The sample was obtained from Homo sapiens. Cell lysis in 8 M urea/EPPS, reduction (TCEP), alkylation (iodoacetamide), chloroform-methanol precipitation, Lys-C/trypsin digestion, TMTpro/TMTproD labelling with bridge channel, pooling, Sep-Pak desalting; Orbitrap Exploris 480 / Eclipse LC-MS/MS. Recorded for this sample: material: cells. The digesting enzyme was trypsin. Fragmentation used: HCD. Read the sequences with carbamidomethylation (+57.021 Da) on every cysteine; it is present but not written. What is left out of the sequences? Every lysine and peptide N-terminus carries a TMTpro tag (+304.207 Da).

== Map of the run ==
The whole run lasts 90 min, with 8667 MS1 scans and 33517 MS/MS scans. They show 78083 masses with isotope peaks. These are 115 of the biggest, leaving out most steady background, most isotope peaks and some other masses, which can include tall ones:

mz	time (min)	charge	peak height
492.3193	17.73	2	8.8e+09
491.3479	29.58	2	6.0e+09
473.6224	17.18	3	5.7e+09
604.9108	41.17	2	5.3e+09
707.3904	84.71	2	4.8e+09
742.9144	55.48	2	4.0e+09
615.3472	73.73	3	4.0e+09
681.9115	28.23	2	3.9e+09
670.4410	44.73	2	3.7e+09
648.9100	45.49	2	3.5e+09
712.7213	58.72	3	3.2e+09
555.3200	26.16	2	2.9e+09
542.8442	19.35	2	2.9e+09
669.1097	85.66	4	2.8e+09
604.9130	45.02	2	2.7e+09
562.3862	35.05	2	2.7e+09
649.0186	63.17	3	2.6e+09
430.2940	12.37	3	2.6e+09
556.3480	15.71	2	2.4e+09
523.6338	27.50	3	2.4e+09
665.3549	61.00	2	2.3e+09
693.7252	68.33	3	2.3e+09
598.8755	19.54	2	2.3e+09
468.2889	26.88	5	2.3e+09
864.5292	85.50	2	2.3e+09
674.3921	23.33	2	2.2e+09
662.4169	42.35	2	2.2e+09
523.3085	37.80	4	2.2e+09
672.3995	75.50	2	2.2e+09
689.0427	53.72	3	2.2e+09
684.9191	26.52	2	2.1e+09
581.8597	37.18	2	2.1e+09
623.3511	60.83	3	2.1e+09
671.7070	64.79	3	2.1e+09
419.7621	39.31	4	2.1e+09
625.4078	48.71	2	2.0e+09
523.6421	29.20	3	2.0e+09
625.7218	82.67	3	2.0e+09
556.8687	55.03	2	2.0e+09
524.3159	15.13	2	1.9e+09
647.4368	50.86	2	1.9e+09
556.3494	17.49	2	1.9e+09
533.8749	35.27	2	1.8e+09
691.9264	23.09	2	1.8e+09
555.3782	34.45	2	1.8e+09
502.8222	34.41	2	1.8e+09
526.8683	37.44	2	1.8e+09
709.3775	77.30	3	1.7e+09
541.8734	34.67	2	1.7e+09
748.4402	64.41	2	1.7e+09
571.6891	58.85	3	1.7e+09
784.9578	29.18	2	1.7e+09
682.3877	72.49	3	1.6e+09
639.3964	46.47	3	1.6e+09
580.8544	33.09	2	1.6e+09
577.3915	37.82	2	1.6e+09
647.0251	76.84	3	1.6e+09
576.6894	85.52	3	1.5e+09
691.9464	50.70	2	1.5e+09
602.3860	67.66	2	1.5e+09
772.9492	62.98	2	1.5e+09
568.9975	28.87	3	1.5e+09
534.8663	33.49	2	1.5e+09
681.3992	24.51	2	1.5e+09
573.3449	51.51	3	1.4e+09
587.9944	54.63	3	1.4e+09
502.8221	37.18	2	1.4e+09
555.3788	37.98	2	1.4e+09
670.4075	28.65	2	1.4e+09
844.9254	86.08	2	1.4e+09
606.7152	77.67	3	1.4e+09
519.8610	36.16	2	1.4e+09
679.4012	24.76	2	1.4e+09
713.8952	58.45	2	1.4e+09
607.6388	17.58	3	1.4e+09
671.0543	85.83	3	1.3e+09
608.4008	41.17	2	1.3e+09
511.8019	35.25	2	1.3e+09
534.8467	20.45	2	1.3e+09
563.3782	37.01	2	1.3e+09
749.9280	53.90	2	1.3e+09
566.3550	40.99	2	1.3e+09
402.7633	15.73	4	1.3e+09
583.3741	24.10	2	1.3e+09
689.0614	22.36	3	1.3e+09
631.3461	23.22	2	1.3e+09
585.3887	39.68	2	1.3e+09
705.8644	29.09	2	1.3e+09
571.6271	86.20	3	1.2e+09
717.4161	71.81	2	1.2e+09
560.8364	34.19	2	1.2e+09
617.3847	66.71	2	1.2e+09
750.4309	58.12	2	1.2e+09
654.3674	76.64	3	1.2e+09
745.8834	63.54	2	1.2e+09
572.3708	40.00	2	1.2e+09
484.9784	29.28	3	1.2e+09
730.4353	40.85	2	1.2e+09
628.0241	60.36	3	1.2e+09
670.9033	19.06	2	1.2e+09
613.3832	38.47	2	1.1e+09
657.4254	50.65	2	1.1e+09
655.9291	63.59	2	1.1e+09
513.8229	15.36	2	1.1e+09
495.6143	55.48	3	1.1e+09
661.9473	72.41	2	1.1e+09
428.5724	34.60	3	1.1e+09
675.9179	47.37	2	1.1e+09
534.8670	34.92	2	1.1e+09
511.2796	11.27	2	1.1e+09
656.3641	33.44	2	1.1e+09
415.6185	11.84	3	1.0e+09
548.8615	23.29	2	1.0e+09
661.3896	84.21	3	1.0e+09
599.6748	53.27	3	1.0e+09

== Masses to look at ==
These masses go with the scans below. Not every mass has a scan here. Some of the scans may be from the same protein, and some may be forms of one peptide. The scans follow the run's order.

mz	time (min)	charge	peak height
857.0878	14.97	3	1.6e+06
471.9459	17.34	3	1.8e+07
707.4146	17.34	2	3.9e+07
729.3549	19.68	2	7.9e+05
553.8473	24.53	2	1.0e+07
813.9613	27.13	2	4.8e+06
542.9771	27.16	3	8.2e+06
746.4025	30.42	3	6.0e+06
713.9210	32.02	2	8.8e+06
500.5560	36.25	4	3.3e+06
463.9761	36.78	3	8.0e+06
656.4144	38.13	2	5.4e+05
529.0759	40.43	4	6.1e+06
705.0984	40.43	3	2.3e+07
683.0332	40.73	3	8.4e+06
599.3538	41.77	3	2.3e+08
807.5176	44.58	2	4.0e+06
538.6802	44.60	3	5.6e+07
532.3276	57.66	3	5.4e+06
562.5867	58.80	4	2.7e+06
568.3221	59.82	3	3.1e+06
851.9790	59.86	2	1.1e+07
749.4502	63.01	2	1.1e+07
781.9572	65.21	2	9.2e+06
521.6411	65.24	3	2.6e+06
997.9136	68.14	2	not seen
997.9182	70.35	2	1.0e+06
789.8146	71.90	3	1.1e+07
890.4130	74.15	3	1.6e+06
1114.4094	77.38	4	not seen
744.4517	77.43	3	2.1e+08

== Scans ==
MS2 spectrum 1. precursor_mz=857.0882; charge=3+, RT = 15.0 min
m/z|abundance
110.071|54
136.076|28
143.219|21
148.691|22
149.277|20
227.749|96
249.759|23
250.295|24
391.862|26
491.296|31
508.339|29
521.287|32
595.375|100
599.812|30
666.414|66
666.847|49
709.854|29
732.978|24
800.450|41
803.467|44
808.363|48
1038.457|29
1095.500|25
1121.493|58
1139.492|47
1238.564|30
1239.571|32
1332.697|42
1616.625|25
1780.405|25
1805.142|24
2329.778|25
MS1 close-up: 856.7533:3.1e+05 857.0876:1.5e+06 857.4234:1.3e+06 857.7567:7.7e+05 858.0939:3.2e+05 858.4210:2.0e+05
Peak identities:
- 595.375: y3
- 666.414: y4
- 1121.493: b8-H2O
- 110.071: imm(H)
- 808.363: b5
- 1139.492: b8
- 803.467: y5
- 521.287: b2
- 1239.571: b9 iso1
- 1238.564: b9
- 1038.457: b7
- 508.339: y2
Potential peptides:
1. TDGDDTETVPSEQSHASGK (0.99)
Source protein: Ribosome quality control complex subunit TCF25 (TCF25, Q9BQ70)

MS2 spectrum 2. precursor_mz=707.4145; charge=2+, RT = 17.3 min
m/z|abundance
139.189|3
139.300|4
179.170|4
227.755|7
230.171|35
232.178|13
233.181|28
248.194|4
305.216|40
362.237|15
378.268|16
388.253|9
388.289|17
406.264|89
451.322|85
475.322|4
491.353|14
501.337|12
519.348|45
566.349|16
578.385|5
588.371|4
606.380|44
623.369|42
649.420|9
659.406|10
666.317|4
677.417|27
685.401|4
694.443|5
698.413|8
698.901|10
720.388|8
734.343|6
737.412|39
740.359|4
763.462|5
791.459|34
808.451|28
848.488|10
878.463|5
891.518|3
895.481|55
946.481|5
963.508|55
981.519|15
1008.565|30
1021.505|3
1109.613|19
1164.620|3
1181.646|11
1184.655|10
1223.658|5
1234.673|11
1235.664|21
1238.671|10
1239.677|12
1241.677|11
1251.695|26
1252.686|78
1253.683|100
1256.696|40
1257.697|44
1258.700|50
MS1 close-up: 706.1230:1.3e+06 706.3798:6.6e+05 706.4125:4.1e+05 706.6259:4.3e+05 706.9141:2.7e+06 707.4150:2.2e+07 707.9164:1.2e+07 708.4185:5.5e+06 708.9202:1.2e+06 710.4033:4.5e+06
Peak identities:
- 406.264: b1
- 451.322: y1
- 963.508: b7
- 895.481: y6
- 519.348: b2
- 606.380: b3
- 623.369: y3
- 305.216: cleaved tag
- 737.412: y4
- 791.459: b5
- 1008.565: y7
- 808.451: y5
- 677.417: b4
- 378.268: a1
- 566.349: y2
- 491.353: a2
- 501.337: b2-H2O
- 698.901: prec-NH3²⁺
- 848.488: b6
- 659.406: b4-H2O
- 649.420: a4
- 720.388: y4-NH3
- 698.413: prec-H2O²⁺
- 878.463: y6-NH3
- 763.462: a5
- 946.481: b7-NH3
- 578.385: a3
- 588.371: b3-H2O
Potential peptides:
1. TISANGDK (0.99)
Source protein: 60 kDa heat shock protein, mitochondrial (HSPD1, P10809)

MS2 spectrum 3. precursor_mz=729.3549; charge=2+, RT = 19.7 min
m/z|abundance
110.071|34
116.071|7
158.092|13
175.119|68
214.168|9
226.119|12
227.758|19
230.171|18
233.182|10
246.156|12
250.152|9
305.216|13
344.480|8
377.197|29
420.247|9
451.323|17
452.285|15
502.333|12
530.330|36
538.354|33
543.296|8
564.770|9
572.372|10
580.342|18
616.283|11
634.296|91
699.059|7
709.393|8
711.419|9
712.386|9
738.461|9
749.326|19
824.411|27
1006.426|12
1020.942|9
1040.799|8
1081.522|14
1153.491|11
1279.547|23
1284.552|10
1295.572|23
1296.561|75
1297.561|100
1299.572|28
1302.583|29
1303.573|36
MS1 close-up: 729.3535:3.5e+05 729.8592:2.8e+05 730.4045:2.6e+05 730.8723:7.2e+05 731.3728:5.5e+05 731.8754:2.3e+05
Peak identities:
- 634.296: y5
- 175.119: y1
- 377.197: y3
- 824.411: b4
- 749.326: y6
- 580.342: b2
- 452.285: b1
- 1081.522: b6
- 158.092: y1-NH3
- 305.216: cleaved tag
- 246.156: y2
- 1006.426: y8
- 616.283: y5-H2O
Potential peptides:
1. FQEDQEMAR (0.99)
Source protein: Ribosome quality control complex subunit TCF25 (TCF25, Q9BQ70)

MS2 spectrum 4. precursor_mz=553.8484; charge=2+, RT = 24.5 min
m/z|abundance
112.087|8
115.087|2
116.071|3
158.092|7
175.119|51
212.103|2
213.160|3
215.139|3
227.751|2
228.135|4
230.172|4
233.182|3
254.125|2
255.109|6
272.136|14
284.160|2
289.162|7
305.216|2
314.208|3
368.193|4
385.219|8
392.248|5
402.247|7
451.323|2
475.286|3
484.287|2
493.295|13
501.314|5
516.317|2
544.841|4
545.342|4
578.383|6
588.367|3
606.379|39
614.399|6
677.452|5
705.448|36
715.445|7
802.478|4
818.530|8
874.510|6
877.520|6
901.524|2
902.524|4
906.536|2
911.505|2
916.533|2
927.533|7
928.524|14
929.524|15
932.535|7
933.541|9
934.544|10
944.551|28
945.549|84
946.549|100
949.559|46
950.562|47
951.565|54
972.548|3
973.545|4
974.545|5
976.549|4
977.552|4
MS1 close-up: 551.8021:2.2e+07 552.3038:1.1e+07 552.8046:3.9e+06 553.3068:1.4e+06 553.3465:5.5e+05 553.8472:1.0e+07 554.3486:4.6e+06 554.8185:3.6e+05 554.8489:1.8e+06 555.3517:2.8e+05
Peak identities:
- 175.119: y1
- 606.379: b3
- 705.448: b4
- 272.136: y2-NH3
- 493.295: b2
- 818.530: b5
- 385.219: y3-NH3
- 112.087: imm(R-NH3)
- 289.162: y2
- 158.092: y1-NH3
- 715.445: y6
- 402.247: y3
- 578.383: a3
- 614.399: y5
- 392.248: b1
- 677.452: a4
- 501.314: y4
- 545.342: prec-H2O²⁺ iso1
- 544.841: prec-H2O²⁺
- 588.367: b3-H2O
- 314.208: internal-TLV
- 475.286: b2-H2O
- 305.216: cleaved tag
- 484.287: y4-NH3
Potential peptides:
1. STLVLNR (0.99)
Source protein: 60 kDa heat shock protein, mitochondrial (HSPD1, P10809)

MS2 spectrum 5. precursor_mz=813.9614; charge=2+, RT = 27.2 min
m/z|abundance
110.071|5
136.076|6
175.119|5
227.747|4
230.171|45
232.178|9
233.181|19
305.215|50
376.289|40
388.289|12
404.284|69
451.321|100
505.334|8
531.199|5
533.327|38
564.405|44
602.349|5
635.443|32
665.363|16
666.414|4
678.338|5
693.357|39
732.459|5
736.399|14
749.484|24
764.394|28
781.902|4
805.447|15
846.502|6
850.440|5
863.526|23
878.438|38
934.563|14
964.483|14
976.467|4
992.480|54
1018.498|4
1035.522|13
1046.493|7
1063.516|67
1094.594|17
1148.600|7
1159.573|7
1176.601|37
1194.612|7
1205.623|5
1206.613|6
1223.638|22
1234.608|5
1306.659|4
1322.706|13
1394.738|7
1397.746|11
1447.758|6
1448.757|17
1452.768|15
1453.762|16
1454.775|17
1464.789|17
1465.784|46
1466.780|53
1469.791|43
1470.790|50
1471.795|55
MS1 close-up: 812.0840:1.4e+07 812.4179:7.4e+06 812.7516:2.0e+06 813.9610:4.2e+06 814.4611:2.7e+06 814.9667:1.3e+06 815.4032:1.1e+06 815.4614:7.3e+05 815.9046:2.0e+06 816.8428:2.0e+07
Peak identities:
- 451.321: y1
- 404.284: b1
- 1063.516: b7
- 992.480: b6
- 305.215: cleaved tag
- 564.405: y2
- 376.289: a1
- 693.357: b3
- 533.327: b2
- 878.438: b5
- 1176.601: b8
- 635.443: y3
- 764.394: b4
- 749.484: y4
- 863.526: y5
- 1223.638: y8
- 1094.594: y7
- 665.363: a3
- 805.447: prec-NH3²⁺
- 736.399: a4
- 934.563: y6
- 964.483: a6
- 1035.522: a7
- 505.334: a2
- 1159.573: b8-NH3
- 1046.493: b7-NH3
- 1148.600: a8
- 1206.613: y8-NH3
- 846.502: y5-NH3
- 1205.623: y8-H2O
- 850.440: a5
- 732.459: y4-NH3
Potential peptides:
1. VECANNALK (0.99)
Source protein: Sorting nexin-7 (SNX7, Q9UNH6)

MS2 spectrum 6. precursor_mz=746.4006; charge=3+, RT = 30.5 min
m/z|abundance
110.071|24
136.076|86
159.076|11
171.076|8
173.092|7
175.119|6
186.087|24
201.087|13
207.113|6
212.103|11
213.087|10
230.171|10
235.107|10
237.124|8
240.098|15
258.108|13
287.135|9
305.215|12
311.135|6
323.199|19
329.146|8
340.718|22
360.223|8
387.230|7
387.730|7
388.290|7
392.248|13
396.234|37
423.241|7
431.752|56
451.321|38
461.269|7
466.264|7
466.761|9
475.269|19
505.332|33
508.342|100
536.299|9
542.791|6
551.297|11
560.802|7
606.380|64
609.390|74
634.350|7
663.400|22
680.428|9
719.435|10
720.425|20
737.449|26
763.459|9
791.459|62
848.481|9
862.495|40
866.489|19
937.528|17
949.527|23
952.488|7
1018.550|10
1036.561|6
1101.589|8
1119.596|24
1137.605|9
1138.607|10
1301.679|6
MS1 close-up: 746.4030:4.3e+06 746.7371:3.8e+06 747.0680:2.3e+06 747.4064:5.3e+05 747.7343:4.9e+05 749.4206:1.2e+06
Peak identities:
- 508.342: y2
- 136.076: imm(Y)
- 609.390: y3
- 606.380: b3
- 791.459: b5
- 862.495: b6
- 451.321: y1
- 505.332: b2
- 737.449: y4
- 1119.596: b9-H2O
- 186.087: internal-GQ
- 949.527: b7
- 663.400: b4
- 720.425: y4-NH3
- 866.489: y5
- 937.528: y6
- 240.098: internal-EQ-H2O
- 392.248: b1
- 201.087: internal-AE
- 258.108: internal-EQ
- 305.215: cleaved tag
- 159.076: internal-TG
- 1018.550: b8-H2O
- 235.107: internal-YA
- 719.435: y4-H2O
- 1138.607: b9 iso1
- 287.135: internal-TGQ
- 1137.605: b9
- 763.459: a5
- 848.481: y5-H2O
- 329.146: internal-AEQ
- 360.223: y4-H2O²⁺
- 173.092: internal-AE-CO
- 1036.561: b8
- 207.113: internal-YA-CO
- 311.135: internal-AEQ-H2O
Potential peptides:
1. SLTGQASSTYAEQTGK (0.99)
Source protein: Acyl-CoA dehydrogenase family member 10 (ACAD10, Q6JQN1)

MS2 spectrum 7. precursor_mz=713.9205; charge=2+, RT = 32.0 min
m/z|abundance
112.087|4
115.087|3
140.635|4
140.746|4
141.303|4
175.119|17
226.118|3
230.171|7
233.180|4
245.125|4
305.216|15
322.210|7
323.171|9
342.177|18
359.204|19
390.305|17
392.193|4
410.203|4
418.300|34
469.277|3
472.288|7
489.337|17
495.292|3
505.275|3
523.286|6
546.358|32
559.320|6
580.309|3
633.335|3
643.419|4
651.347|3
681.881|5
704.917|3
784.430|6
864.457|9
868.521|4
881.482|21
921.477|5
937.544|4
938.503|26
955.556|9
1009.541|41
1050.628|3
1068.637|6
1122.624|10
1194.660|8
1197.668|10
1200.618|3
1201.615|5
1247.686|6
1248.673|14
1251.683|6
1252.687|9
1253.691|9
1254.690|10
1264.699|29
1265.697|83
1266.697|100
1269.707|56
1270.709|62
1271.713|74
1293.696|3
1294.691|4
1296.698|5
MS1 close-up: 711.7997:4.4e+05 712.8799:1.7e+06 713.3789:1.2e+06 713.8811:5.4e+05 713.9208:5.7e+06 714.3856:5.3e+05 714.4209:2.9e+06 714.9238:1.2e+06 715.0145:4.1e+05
Peak identities:
- 1009.541: y10
- 418.300: b1
- 546.358: b3
- 938.503: y9
- 881.482: y8
- 359.204: y3
- 342.177: y3-NH3
- 489.337: b2
- 175.119: y1
- 390.305: a1
- 305.216: cleaved tag
- 955.556: b7
- 864.457: y8-NH3
- 323.171: internal-PPQ
- 472.288: y4
- 784.430: y7
- 523.286: internal-PPQSL
- 1068.637: b8
- 559.320: y5
- 921.477: y9-NH3
- 868.521: b6
- 937.544: b7-H2O
- 410.203: internal-PPQS
- 245.125: y2-NH3
- 112.087: imm(R-NH3)
- 505.275: y10²⁺
- 704.917: prec-H2O²⁺
- 226.118: internal-AGP
- 1050.628: b8-H2O
Potential peptides:
1. LAGPPQSLPSR (0.99)
Source protein: TATA box-binding protein-associated factor RNA polymerase I subunit C (TAF1C, Q15572)

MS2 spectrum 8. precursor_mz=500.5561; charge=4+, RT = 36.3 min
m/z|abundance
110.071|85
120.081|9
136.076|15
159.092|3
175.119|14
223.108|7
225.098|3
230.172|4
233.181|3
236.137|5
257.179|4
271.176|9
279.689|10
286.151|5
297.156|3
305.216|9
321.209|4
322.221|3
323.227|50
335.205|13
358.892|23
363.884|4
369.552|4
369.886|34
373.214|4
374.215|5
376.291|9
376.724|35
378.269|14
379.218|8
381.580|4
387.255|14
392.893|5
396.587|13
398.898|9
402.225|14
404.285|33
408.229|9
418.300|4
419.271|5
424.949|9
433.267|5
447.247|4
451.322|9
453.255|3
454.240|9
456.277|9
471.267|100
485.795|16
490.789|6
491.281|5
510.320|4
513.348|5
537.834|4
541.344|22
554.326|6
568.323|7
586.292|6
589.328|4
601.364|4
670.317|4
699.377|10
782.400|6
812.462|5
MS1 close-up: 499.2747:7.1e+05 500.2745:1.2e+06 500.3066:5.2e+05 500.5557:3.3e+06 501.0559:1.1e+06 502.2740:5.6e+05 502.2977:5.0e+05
Peak identities: no assignments
Potential peptides: none found

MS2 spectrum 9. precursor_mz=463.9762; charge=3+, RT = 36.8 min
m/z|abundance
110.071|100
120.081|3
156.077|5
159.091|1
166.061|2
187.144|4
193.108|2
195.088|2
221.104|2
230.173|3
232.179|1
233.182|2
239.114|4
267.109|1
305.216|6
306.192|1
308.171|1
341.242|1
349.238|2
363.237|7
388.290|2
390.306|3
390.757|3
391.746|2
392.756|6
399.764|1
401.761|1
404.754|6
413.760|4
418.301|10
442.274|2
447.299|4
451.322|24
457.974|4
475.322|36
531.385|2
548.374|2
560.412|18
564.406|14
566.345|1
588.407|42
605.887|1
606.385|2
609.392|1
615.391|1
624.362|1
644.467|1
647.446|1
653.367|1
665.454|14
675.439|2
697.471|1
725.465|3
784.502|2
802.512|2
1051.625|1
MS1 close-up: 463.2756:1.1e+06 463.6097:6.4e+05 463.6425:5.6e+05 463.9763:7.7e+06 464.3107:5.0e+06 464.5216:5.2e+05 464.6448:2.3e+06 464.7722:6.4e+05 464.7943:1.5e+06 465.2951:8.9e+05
Peak identities:
- 110.071: imm(H)
- 588.407: b3
- 475.322: b2
- 451.322: y1
- 560.412: a3
- 564.406: y2
- 665.454: y3
- 418.301: b1
- 363.237: b4²⁺
- 392.756: y4-H2O²⁺
- 305.216: cleaved tag
- 404.754: b5-H2O²⁺
- 413.760: b5²⁺
- 457.974: prec-H2O³⁺
- 239.114: internal-HT
- 390.306: a1
- 725.465: b4
- 784.502: y4-H2O
- 802.512: y4
- 221.104: internal-HT-H2O
- 697.471: a4
- 308.171: internal-GIH
- 647.446: y3-H2O
- 401.761: y4²⁺
Potential peptides:
1. LGIHTIK (0.99)
Source protein: Acyl-CoA dehydrogenase family member 10 (ACAD10, Q6JQN1)

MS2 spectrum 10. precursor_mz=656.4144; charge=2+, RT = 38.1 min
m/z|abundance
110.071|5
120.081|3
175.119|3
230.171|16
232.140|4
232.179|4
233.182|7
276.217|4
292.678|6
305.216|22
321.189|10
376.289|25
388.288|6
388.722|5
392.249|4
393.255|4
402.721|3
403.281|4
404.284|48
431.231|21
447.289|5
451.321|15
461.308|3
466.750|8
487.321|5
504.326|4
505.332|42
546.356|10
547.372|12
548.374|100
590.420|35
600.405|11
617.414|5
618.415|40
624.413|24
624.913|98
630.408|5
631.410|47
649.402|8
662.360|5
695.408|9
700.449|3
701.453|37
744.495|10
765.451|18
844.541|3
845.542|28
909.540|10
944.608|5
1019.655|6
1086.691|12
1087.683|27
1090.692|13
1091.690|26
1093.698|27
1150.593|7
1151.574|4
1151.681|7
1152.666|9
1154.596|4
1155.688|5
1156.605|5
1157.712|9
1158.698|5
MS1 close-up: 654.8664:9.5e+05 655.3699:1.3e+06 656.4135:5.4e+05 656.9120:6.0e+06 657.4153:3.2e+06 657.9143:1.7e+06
Peak identities: no assignments
Potential peptides: no peptide assigned

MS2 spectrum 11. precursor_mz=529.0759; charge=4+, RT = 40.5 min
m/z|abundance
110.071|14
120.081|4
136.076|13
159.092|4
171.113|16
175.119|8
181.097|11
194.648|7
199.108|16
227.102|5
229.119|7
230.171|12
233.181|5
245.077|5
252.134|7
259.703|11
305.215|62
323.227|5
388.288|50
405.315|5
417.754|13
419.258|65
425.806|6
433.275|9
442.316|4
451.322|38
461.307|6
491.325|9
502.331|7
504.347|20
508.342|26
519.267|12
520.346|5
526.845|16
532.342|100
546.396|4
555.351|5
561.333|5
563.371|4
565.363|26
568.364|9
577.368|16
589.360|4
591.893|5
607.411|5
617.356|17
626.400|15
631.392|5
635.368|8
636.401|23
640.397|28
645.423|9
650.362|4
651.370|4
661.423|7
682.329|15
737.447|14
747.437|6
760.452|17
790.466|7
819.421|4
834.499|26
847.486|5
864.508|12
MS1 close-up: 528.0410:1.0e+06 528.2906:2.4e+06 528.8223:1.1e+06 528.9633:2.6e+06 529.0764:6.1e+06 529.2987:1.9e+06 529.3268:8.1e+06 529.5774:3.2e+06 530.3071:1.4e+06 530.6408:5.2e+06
Peak identities:
- 532.342: b2
- 419.258: b1
- 305.215: cleaved tag
- 451.322: y1
- 640.397: b6²⁺
- 565.363: y2
- 834.499: y5
- 636.401: y3
- 504.347: a2
- 760.452: b4
- 617.356: internal-DSK-H2O
- 199.108: internal-PT
- 171.113: internal-PT-CO
- 737.447: y4
- 417.754: y5²⁺
- 181.097: internal-PT-H2O
- 645.423: b3
- 635.368: internal-DSK
- 229.119: internal-LD
- 847.486: b5
- 631.392: b6-H2O²⁺
Potential peptides:
1. NILDSKPTANK (0.99)
Source protein: Coronin-1C (CORO1C, Q9ULV4)

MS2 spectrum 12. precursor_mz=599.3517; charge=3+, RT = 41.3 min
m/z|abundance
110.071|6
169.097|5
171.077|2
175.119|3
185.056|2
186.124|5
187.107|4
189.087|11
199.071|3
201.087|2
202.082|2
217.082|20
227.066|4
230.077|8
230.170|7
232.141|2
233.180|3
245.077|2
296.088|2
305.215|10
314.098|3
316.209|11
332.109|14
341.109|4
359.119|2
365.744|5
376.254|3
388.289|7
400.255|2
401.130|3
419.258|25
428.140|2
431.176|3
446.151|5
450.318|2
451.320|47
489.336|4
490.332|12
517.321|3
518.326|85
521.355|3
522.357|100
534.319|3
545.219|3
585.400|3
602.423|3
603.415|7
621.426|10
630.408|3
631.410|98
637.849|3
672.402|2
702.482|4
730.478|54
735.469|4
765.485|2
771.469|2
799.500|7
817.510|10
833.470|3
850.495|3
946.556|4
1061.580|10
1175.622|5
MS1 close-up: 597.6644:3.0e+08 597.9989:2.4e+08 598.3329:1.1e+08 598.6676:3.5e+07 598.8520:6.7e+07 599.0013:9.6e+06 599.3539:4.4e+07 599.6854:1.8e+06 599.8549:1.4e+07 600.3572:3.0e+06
Peak identities:
- 522.357: y2
- 631.410: b3
- 518.326: b2
- 730.478: b4
- 451.320: y1
- 419.258: b1
- 217.082: internal-SE
- 332.109: internal-SED
- 490.332: a2
- 189.087: internal-SE-CO
- 305.215: cleaved tag
- 1061.580: b7
- 621.426: y3
- 817.510: b5
- 230.077: internal-DN
- 799.500: b5-H2O
- 603.415: a3
- 1175.622: b8
- 446.151: internal-SEDN
- 169.097: internal-VS-H2O
- 702.482: a4
- 735.469: y4
- 341.109: internal-EDN-H2O
- 227.066: internal-ED-H2O
- 187.107: internal-VS
- 946.556: b6
- 199.071: internal-SE-H2O
- 314.098: internal-SED-H2O
- 850.495: y5
- 833.470: y5-NH3
- 431.176: internal-VSED
- 359.119: internal-EDN
- 245.077: internal-ED
- 202.082: internal-DN-CO
Potential peptides:
1. NVLVSEDNVAK (0.99)
Source protein: Tyrosine-protein kinase CSK (CSK, P41240)

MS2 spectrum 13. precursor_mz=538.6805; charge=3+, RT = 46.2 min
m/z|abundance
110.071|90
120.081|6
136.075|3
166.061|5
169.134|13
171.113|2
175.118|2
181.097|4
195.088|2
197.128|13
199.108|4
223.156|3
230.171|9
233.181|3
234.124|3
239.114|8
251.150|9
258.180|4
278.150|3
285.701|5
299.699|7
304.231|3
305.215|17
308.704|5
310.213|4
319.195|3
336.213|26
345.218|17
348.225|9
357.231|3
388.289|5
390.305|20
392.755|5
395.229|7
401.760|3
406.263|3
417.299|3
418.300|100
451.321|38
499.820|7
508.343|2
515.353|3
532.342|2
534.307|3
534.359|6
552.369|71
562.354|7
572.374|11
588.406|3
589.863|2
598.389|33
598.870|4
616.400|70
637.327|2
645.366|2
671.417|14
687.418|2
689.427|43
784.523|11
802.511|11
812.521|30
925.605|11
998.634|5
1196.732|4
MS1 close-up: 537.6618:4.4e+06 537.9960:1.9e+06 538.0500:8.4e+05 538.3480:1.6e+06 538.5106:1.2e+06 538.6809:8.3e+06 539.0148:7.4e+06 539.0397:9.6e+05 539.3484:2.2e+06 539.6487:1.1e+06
Peak identities:
- 418.300: b1
- 110.071: imm(H)
- 552.369: y2
- 616.400: b3
- 689.427: y3
- 451.321: y1
- 598.389: b3-H2O
- 812.521: b5
- 336.213: y3-H2O²⁺
- 390.305: a1
- 305.215: cleaved tag
- 345.218: y3²⁺
- 671.417: y3-H2O
- 197.128: internal-PV
- 169.134: internal-PV-CO
- 802.511: y4
- 925.605: b6
- 784.523: a5
- 251.150: internal-IH
- 239.114: internal-HT
- 499.820: y6²⁺
- 395.229: internal-PTPV
- 534.359: y2-H2O
- 392.755: y4-H2O²⁺
- 998.634: y6
- 1196.732: y8
- 598.870: y8²⁺
- 199.108: internal-PT
- 310.213: internal-PVI
- 181.097: internal-PT-H2O
- 401.760: y4²⁺
- 588.406: a3
- 515.353: b2
- 223.156: internal-IH-CO
- 171.113: internal-PT-CO
- 589.863: y8-H2O²⁺
Potential peptides:
1. IPTPVIHTK (0.99)
Source protein: Creatine kinase U-type, mitochondrial (CKMT1A, P12532)

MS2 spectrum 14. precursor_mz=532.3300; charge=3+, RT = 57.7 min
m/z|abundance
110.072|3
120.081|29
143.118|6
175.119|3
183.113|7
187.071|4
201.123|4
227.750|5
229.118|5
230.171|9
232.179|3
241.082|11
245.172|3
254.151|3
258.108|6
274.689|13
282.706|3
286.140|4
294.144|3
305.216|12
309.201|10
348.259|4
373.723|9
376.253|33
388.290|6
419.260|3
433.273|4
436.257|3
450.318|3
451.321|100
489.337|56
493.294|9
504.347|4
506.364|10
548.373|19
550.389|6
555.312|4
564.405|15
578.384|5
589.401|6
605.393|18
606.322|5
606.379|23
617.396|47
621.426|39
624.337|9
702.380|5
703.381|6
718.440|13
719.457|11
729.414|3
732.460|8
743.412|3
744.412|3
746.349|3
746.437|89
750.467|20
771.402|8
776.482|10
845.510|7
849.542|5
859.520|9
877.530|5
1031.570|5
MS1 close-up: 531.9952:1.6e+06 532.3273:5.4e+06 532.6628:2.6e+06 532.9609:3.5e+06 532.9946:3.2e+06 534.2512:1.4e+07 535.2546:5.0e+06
Peak identities:
- 451.321: y1
- 746.437: b4
- 489.337: b2
- 617.396: b3
- 621.426: y3
- 376.253: b1
- 750.467: y4
- 564.405: y2
- 718.440: a4
- 305.216: cleaved tag
- 732.460: y4-H2O
- 845.510: b5
- 589.401: a3
- 258.108: internal-QE
- 1031.570: b7
- 229.118: internal-EV
- 849.542: y5
- 187.071: internal-EG
- 286.140: internal-VEG
- 348.259: a1
- 201.123: internal-EV-CO
- 282.706: y2²⁺
- 729.414: b4-NH3
Potential peptides:
1. ALQEVEGLK (0.99)
Source protein: CD166 antigen (ALCAM, Q13740)

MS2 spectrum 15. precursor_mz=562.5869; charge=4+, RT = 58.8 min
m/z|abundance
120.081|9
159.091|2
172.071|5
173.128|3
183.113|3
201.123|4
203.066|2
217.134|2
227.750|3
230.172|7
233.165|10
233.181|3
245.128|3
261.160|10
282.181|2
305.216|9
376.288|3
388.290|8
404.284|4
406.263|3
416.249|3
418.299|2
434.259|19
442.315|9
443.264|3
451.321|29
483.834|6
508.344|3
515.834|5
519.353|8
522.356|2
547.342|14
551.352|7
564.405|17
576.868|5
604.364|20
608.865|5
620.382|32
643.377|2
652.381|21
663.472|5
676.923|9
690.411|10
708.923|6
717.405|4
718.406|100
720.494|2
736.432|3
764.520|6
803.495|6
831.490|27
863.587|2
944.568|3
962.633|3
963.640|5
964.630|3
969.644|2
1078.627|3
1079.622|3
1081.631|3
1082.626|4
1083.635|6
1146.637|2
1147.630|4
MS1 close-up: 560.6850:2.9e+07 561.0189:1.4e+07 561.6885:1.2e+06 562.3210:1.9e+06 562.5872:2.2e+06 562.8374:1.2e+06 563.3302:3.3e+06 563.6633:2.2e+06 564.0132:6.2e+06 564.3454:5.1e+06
Peak identities:
- 718.406: b4
- 620.382: y6-CH4SO²⁺
- 451.321: y1
- 831.490: b5
- 652.381: y6²⁺
- 604.364: b3
- 434.259: b1
- 547.342: b2
- 690.411: a4
- 676.923: y7-CH4SO²⁺
- 442.315: y2²⁺
- 305.216: cleaved tag
- 519.353: y4-CH4SO²⁺
- 551.352: y4²⁺
- 803.495: a5
- 708.923: y7²⁺
- 483.834: y3-CH4SO²⁺
- 608.865: y5²⁺
- 172.071: internal-GN
- 576.868: y5-CH4SO²⁺
- 515.834: y3²⁺
- 201.123: internal-IS
- 173.128: internal-IS-CO
- 406.263: a1
- 944.568: b6
- 183.113: internal-IS-H2O
- 643.377: y6-H2O²⁺
- 203.066: internal-SD
- 1146.637: b8
Potential peptides:
1. EIGNIISDAM(+15.99)KK (0.99)
Source protein: 60 kDa heat shock protein, mitochondrial (HSPD1, P10809)

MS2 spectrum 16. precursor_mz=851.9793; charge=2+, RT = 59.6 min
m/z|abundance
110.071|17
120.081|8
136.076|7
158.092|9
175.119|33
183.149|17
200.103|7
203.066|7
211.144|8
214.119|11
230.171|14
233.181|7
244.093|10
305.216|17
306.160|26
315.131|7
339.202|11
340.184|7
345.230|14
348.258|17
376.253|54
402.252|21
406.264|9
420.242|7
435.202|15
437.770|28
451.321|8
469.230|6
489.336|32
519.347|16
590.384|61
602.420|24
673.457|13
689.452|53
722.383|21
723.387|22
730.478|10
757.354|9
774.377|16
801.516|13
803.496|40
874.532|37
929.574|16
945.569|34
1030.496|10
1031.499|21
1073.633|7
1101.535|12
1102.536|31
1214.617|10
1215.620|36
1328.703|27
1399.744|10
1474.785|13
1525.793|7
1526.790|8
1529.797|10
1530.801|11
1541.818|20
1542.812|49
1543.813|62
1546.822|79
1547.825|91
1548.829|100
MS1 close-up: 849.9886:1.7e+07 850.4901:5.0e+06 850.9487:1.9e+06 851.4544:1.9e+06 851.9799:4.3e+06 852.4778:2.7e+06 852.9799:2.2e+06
Peak identities:
- 376.253: b1
- 175.119: y1
- 489.336: b2
- 306.160: y2
- 602.420: b3
- 305.216: cleaved tag
- 348.258: a1
- 774.377: y6
- 929.574: b7
- 435.202: y3
- 801.516: b6
- 673.457: b4
- 1101.535: y10
- 339.202: internal-QPI
- 1030.496: y9
- 730.478: b5
- 1214.617: y11
- 158.092: y1-NH3
- 757.354: y6-NH3
- 200.103: internal-AGA
- 340.184: internal-PIE
- 469.230: internal-PIEE
Potential peptides:
1. AILAGAQPIEEMR (0.99)
Source protein: Cytoskeleton-associated protein 2 (CKAP2, Q8WWK9)

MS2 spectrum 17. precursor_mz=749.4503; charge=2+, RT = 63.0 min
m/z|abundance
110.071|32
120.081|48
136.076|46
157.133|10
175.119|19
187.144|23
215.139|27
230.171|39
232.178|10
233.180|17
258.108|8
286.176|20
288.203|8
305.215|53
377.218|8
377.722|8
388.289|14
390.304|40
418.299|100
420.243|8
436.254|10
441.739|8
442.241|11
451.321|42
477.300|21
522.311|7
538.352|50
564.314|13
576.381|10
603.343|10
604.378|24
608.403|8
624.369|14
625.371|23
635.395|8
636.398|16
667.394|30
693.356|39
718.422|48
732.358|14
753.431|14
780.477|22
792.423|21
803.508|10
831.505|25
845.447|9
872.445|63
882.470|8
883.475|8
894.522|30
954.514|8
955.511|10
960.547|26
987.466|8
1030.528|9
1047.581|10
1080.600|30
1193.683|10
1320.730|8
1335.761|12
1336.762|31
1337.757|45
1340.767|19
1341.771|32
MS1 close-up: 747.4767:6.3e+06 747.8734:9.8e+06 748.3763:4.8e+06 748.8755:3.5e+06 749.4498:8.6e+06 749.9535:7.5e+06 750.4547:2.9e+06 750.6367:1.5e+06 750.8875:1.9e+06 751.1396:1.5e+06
Peak identities:
- 418.299: b1
- 305.215: cleaved tag
- 538.352: y2
- 718.422: b3
- 451.321: y1
- 390.304: a1
- 667.394: y3
- 1080.600: y6
- 894.522: y5
- 960.547: b5
- 831.505: b4
- 604.378: b2
- 780.477: y4
- 803.508: a4
- 1047.581: b6
- 576.381: a2
Potential peptides:
1. LWNLESK (0.99)
Source protein: Striatin (STRN, O43815)

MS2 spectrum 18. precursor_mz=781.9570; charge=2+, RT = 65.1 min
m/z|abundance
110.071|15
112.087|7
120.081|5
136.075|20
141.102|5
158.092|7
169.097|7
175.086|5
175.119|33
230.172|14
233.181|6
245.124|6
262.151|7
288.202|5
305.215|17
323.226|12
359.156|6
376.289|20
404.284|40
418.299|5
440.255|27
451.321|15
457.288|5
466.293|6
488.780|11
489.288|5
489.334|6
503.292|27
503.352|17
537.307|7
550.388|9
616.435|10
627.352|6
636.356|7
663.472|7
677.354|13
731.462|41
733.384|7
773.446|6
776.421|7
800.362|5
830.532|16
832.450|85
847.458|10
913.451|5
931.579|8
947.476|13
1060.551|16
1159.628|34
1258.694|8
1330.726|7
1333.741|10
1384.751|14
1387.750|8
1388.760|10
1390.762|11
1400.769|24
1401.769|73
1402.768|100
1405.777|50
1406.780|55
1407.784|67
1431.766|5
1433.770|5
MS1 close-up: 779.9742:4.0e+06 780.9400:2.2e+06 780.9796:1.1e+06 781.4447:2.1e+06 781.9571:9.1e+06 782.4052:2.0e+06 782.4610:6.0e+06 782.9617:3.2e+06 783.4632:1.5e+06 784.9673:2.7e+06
Peak identities:
- 832.450: y7
- 731.462: b4
- 404.284: b1
- 1159.628: y10
- 175.119: y1
- 503.292: y4
- 376.289: a1
- 503.352: b2
- 305.215: cleaved tag
- 830.532: b5
- 947.476: y8
- 616.435: b3
- 931.579: b6
- 733.384: y6
- 112.087: imm(R-NH3)
- 158.092: y1-NH3
- 262.151: y2
- 245.124: y2-NH3
- 773.446: prec-NH3²⁺
- 359.156: internal-TEQ
Potential peptides:
1. VVLDVTEQISR (0.99)
Source protein: TATA box-binding protein-associated factor RNA polymerase I subunit C (TAF1C, Q15572)

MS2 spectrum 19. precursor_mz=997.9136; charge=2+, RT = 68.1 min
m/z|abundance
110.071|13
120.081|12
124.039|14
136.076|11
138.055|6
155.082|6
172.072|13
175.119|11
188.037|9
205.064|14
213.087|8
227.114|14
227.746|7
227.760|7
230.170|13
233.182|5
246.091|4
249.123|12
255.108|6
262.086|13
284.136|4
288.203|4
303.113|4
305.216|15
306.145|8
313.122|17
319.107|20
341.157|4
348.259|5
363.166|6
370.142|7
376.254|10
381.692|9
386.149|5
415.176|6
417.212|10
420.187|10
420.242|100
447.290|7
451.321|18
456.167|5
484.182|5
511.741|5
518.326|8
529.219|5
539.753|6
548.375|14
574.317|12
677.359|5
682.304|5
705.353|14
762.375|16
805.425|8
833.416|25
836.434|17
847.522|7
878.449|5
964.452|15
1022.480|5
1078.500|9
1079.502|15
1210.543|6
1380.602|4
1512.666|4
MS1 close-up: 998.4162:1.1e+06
Peak identities:
- 420.242: b1
- 833.416: b6
- 319.107: internal-GGGM(+15.99)
- 313.122: y2
- 762.375: b5
- 305.216: cleaved tag
- 964.452: b7
- 705.353: b4
- 172.072: internal-GGG
- 262.086: internal-GGM(+15.99)
- 574.317: b3
- 120.081: imm(F)
- 249.123: y2-CH4SO
- 420.187: y5-CH4SO
- 1078.500: b9
- 306.145: y3-CH4SO
- 805.425: a6
- 370.142: y3
- 363.166: y4-CH4SO
- 677.359: a4
- 484.182: y5
- 303.113: internal-GGMG
- 246.091: internal-GMG
- 1380.602: b13
Potential peptides:
1. DPGMGAMGGMGGGMGGGM(+15.99)F (0.98)
Source protein: 60 kDa heat shock protein, mitochondrial (HSPD1, P10809)

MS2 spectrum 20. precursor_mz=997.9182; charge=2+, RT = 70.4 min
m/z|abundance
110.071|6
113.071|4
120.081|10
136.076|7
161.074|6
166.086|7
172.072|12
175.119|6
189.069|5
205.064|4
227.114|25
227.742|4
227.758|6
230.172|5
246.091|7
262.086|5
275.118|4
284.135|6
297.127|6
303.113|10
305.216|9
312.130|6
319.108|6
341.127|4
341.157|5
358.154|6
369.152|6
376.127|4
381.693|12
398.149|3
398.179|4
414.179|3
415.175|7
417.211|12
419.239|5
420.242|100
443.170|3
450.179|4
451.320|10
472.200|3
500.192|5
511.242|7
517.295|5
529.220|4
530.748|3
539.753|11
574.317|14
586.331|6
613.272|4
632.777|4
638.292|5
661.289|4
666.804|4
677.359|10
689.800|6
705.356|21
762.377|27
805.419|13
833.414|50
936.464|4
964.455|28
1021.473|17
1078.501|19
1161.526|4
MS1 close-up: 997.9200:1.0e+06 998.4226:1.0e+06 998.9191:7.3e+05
Same precursor as scan 19, but 2 min later. A modification may sit on another residue here, which would move the fragments between the two sites. The peaks in common include scan 19's b1, b3, b4, b5, b6, b7 and b9.
Peak identities:
- 420.242: b1
- 833.414: b6
- 964.455: b7
- 762.377: b5
- 705.356: b4
- 1078.501: b9
- 1021.473: b8
- 574.317: b3
- 805.419: a6
- 172.072: internal-GGG
- 677.359: a4
- 120.081: imm(F)
- 303.113: internal-GGGM
- 305.216: cleaved tag
- 246.091: internal-GMG
- 166.086: y1
- 161.074: internal-GM-CO
- 297.127: y2
- 319.108: internal-GGM(+15.99)G
- 189.069: internal-GM
- 262.086: internal-GGM(+15.99)
- 517.295: b2
- 205.064: internal-GM(+15.99)
- 936.464: a7
- 414.179: internal-PGMGA
Potential peptides:
1. DPGMGAMGGM(+15.99)GGGMGGGMF (0.85)
2. DPGMGAMGGMGGGM(+15.99)GGGMF (0.10)
Source protein: 60 kDa heat shock protein, mitochondrial (HSPD1, P10809)

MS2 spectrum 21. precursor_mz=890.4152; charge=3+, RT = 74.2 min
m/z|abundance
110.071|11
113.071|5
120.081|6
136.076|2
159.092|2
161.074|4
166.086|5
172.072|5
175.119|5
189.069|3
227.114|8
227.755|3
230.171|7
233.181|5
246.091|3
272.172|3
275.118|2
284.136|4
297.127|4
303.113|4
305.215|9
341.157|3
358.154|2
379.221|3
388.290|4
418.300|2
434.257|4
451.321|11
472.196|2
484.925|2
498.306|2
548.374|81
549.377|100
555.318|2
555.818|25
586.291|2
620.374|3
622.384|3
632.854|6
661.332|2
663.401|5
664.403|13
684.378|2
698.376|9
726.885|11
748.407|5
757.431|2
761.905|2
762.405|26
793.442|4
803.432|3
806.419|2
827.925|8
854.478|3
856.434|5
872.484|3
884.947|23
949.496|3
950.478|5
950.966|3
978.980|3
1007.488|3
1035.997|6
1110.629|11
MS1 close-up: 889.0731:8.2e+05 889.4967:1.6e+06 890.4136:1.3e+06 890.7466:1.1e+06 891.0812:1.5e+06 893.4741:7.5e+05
Peak identities:
- 762.405: b9²⁺
- 555.818: b4²⁺
- 884.947: b12²⁺
- 1110.629: b4
- 726.885: b8²⁺
- 305.215: cleaved tag
- 698.376: b7²⁺
- 827.925: b10²⁺
- 1035.997: b16²⁺
- 120.081: imm(F)
- 632.854: b6²⁺
- 172.072: internal-GGG
- 166.086: y1
- 856.434: b11²⁺
- 434.257: b1
- 297.127: y2
- 303.113: internal-GGMG
- 1007.488: b15²⁺
- 246.091: internal-GMG
- 978.980: b14²⁺
- 498.306: b3²⁺
Potential peptides:
1. EEKDPGMGAMGGMGGGMGGGMF (0.99)
Source protein: 60 kDa heat shock protein, mitochondrial (HSPD1, P10809)

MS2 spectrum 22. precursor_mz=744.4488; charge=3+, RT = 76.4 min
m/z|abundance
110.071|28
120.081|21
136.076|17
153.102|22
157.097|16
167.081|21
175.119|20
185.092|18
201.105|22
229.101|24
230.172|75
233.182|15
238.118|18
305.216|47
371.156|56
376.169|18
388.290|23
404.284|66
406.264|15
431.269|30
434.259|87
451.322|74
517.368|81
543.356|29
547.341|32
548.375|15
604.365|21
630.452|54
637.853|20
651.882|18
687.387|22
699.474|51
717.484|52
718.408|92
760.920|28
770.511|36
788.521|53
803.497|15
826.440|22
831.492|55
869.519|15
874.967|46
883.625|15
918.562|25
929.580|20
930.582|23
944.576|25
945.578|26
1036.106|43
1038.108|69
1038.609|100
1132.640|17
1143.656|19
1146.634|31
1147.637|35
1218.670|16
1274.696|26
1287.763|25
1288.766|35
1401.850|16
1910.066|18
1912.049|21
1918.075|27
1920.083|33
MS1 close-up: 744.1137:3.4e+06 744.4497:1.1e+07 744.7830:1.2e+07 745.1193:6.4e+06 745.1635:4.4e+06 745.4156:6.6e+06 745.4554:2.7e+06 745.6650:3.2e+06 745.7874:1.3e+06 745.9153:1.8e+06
Compared with scan 15, the neutral mass is about 15.99 Da lighter. The peaks in common include scan 15's b1, b2, b3, b4, b5, b6, b8 and y1. Shifted by that mass, divided by the ion's charge: scan 15's y4²⁺ to 543.356.
Peak identities:
- 718.408: b4
- 434.259: b1
- 451.322: y1
- 831.492: b5
- 305.216: cleaved tag
- 1288.766: y6 iso1
- 1147.637: b8 iso1
- 547.341: b2
- 1146.634: b8
- 543.356: y4²⁺
- 945.578: b6 iso1
- 944.576: b6
- 1287.763: y6
- 604.365: b3
- 803.497: a5
- 406.264: a1
- 883.625: y2
Potential peptides:
1. EIGNIISDAMKK (0.99)
Source protein: 60 kDa heat shock protein, mitochondrial (HSPD1, P10809)

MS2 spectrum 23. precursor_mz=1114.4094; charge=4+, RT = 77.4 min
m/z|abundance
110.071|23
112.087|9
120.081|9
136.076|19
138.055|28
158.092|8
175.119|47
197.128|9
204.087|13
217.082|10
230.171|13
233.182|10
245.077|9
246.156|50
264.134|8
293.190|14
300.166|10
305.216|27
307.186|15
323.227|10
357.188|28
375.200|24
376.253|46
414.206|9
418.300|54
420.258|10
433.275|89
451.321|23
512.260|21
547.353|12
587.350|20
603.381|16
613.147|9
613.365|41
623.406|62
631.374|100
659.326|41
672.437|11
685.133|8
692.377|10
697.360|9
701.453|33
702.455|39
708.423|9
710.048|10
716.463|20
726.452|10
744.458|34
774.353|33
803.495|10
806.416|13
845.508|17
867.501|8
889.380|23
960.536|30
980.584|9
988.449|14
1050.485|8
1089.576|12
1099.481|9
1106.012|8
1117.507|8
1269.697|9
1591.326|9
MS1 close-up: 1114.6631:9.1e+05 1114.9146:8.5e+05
Peak identities: no assignments
Potential peptides: unknown

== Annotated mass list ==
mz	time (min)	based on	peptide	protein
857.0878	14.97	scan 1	TDGDDTETVPSEQSHASGK	TCF25
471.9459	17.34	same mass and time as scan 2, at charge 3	TISANGDK	HSPD1
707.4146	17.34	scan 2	TISANGDK	HSPD1
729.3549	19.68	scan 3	FQEDQEMAR	TCF25
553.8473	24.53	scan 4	STLVLNR	HSPD1
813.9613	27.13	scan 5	VECANNALK	SNX7
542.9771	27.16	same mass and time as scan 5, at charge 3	VECANNALK	SNX7
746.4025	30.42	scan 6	SLTGQASSTYAEQTGK	ACAD10
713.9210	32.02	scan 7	LAGPPQSLPSR	TAF1C
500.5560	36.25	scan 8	unknown	-
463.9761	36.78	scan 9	LGIHTIK	ACAD10
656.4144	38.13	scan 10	unknown	-
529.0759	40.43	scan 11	NILDSKPTANK	CORO1C
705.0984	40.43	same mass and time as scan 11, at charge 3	NILDSKPTANK	CORO1C
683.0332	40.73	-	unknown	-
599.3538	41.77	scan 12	NVLVSEDNVAK	CSK
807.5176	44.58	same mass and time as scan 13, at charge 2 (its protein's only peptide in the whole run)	IPTPVIHTK	CKMT1A (rests on one peptide)
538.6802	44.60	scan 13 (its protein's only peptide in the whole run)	IPTPVIHTK	CKMT1A (rests on one peptide)
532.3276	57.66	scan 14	ALQEVEGLK	ALCAM
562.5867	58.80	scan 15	EIGNIISDAM(+15.99)KK	HSPD1
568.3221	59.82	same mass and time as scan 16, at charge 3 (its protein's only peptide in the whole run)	AILAGAQPIEEMR	CKAP2 (rests on one peptide)
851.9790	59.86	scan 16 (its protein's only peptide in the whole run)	AILAGAQPIEEMR	CKAP2 (rests on one peptide)
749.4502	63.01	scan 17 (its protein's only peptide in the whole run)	LWNLESK	STRN (rests on one peptide)
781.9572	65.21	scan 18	VVLDVTEQISR	TAF1C
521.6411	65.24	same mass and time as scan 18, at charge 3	VVLDVTEQISR	TAF1C
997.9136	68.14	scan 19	DPGMGAMGGMGGGMGGGM(+15.99)F	HSPD1
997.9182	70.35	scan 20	DPGMGAMGGM(+15.99)GGGMGGGMF (site uncertain)	HSPD1
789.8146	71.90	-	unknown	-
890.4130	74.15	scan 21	EEKDPGMGAMGGMGGGMGGGMF	HSPD1
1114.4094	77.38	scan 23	unknown	-
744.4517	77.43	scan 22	EIGNIISDAMKK	HSPD1

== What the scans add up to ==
- Scans 1 and 3: 2 peptides of Ribosome quality control complex subunit TCF25 (TCF25, Q9BQ70). These scans cover residues 106-124 and 298-306 of its 676 residues.
- Scans 2, 4, 15, 19, 20, 21 and 22: 5 peptides of 60 kDa heat shock protein, mitochondrial (HSPD1, P10809). These scans cover residues 173-192, 284-290 and 552-573 of its 573 residues.
- Scans 6 and 9: 2 peptides of Acyl-CoA dehydrogenase family member 10 (ACAD10, Q6JQN1). These scans cover residues 224-230 and 569-584 of its 1059 residues.
- Scans 7 and 18: 2 peptides of TATA box-binding protein-associated factor RNA polymerase I subunit C (TAF1C, Q15572). These scans cover residues 99-109 and 529-539 of its 869 residues.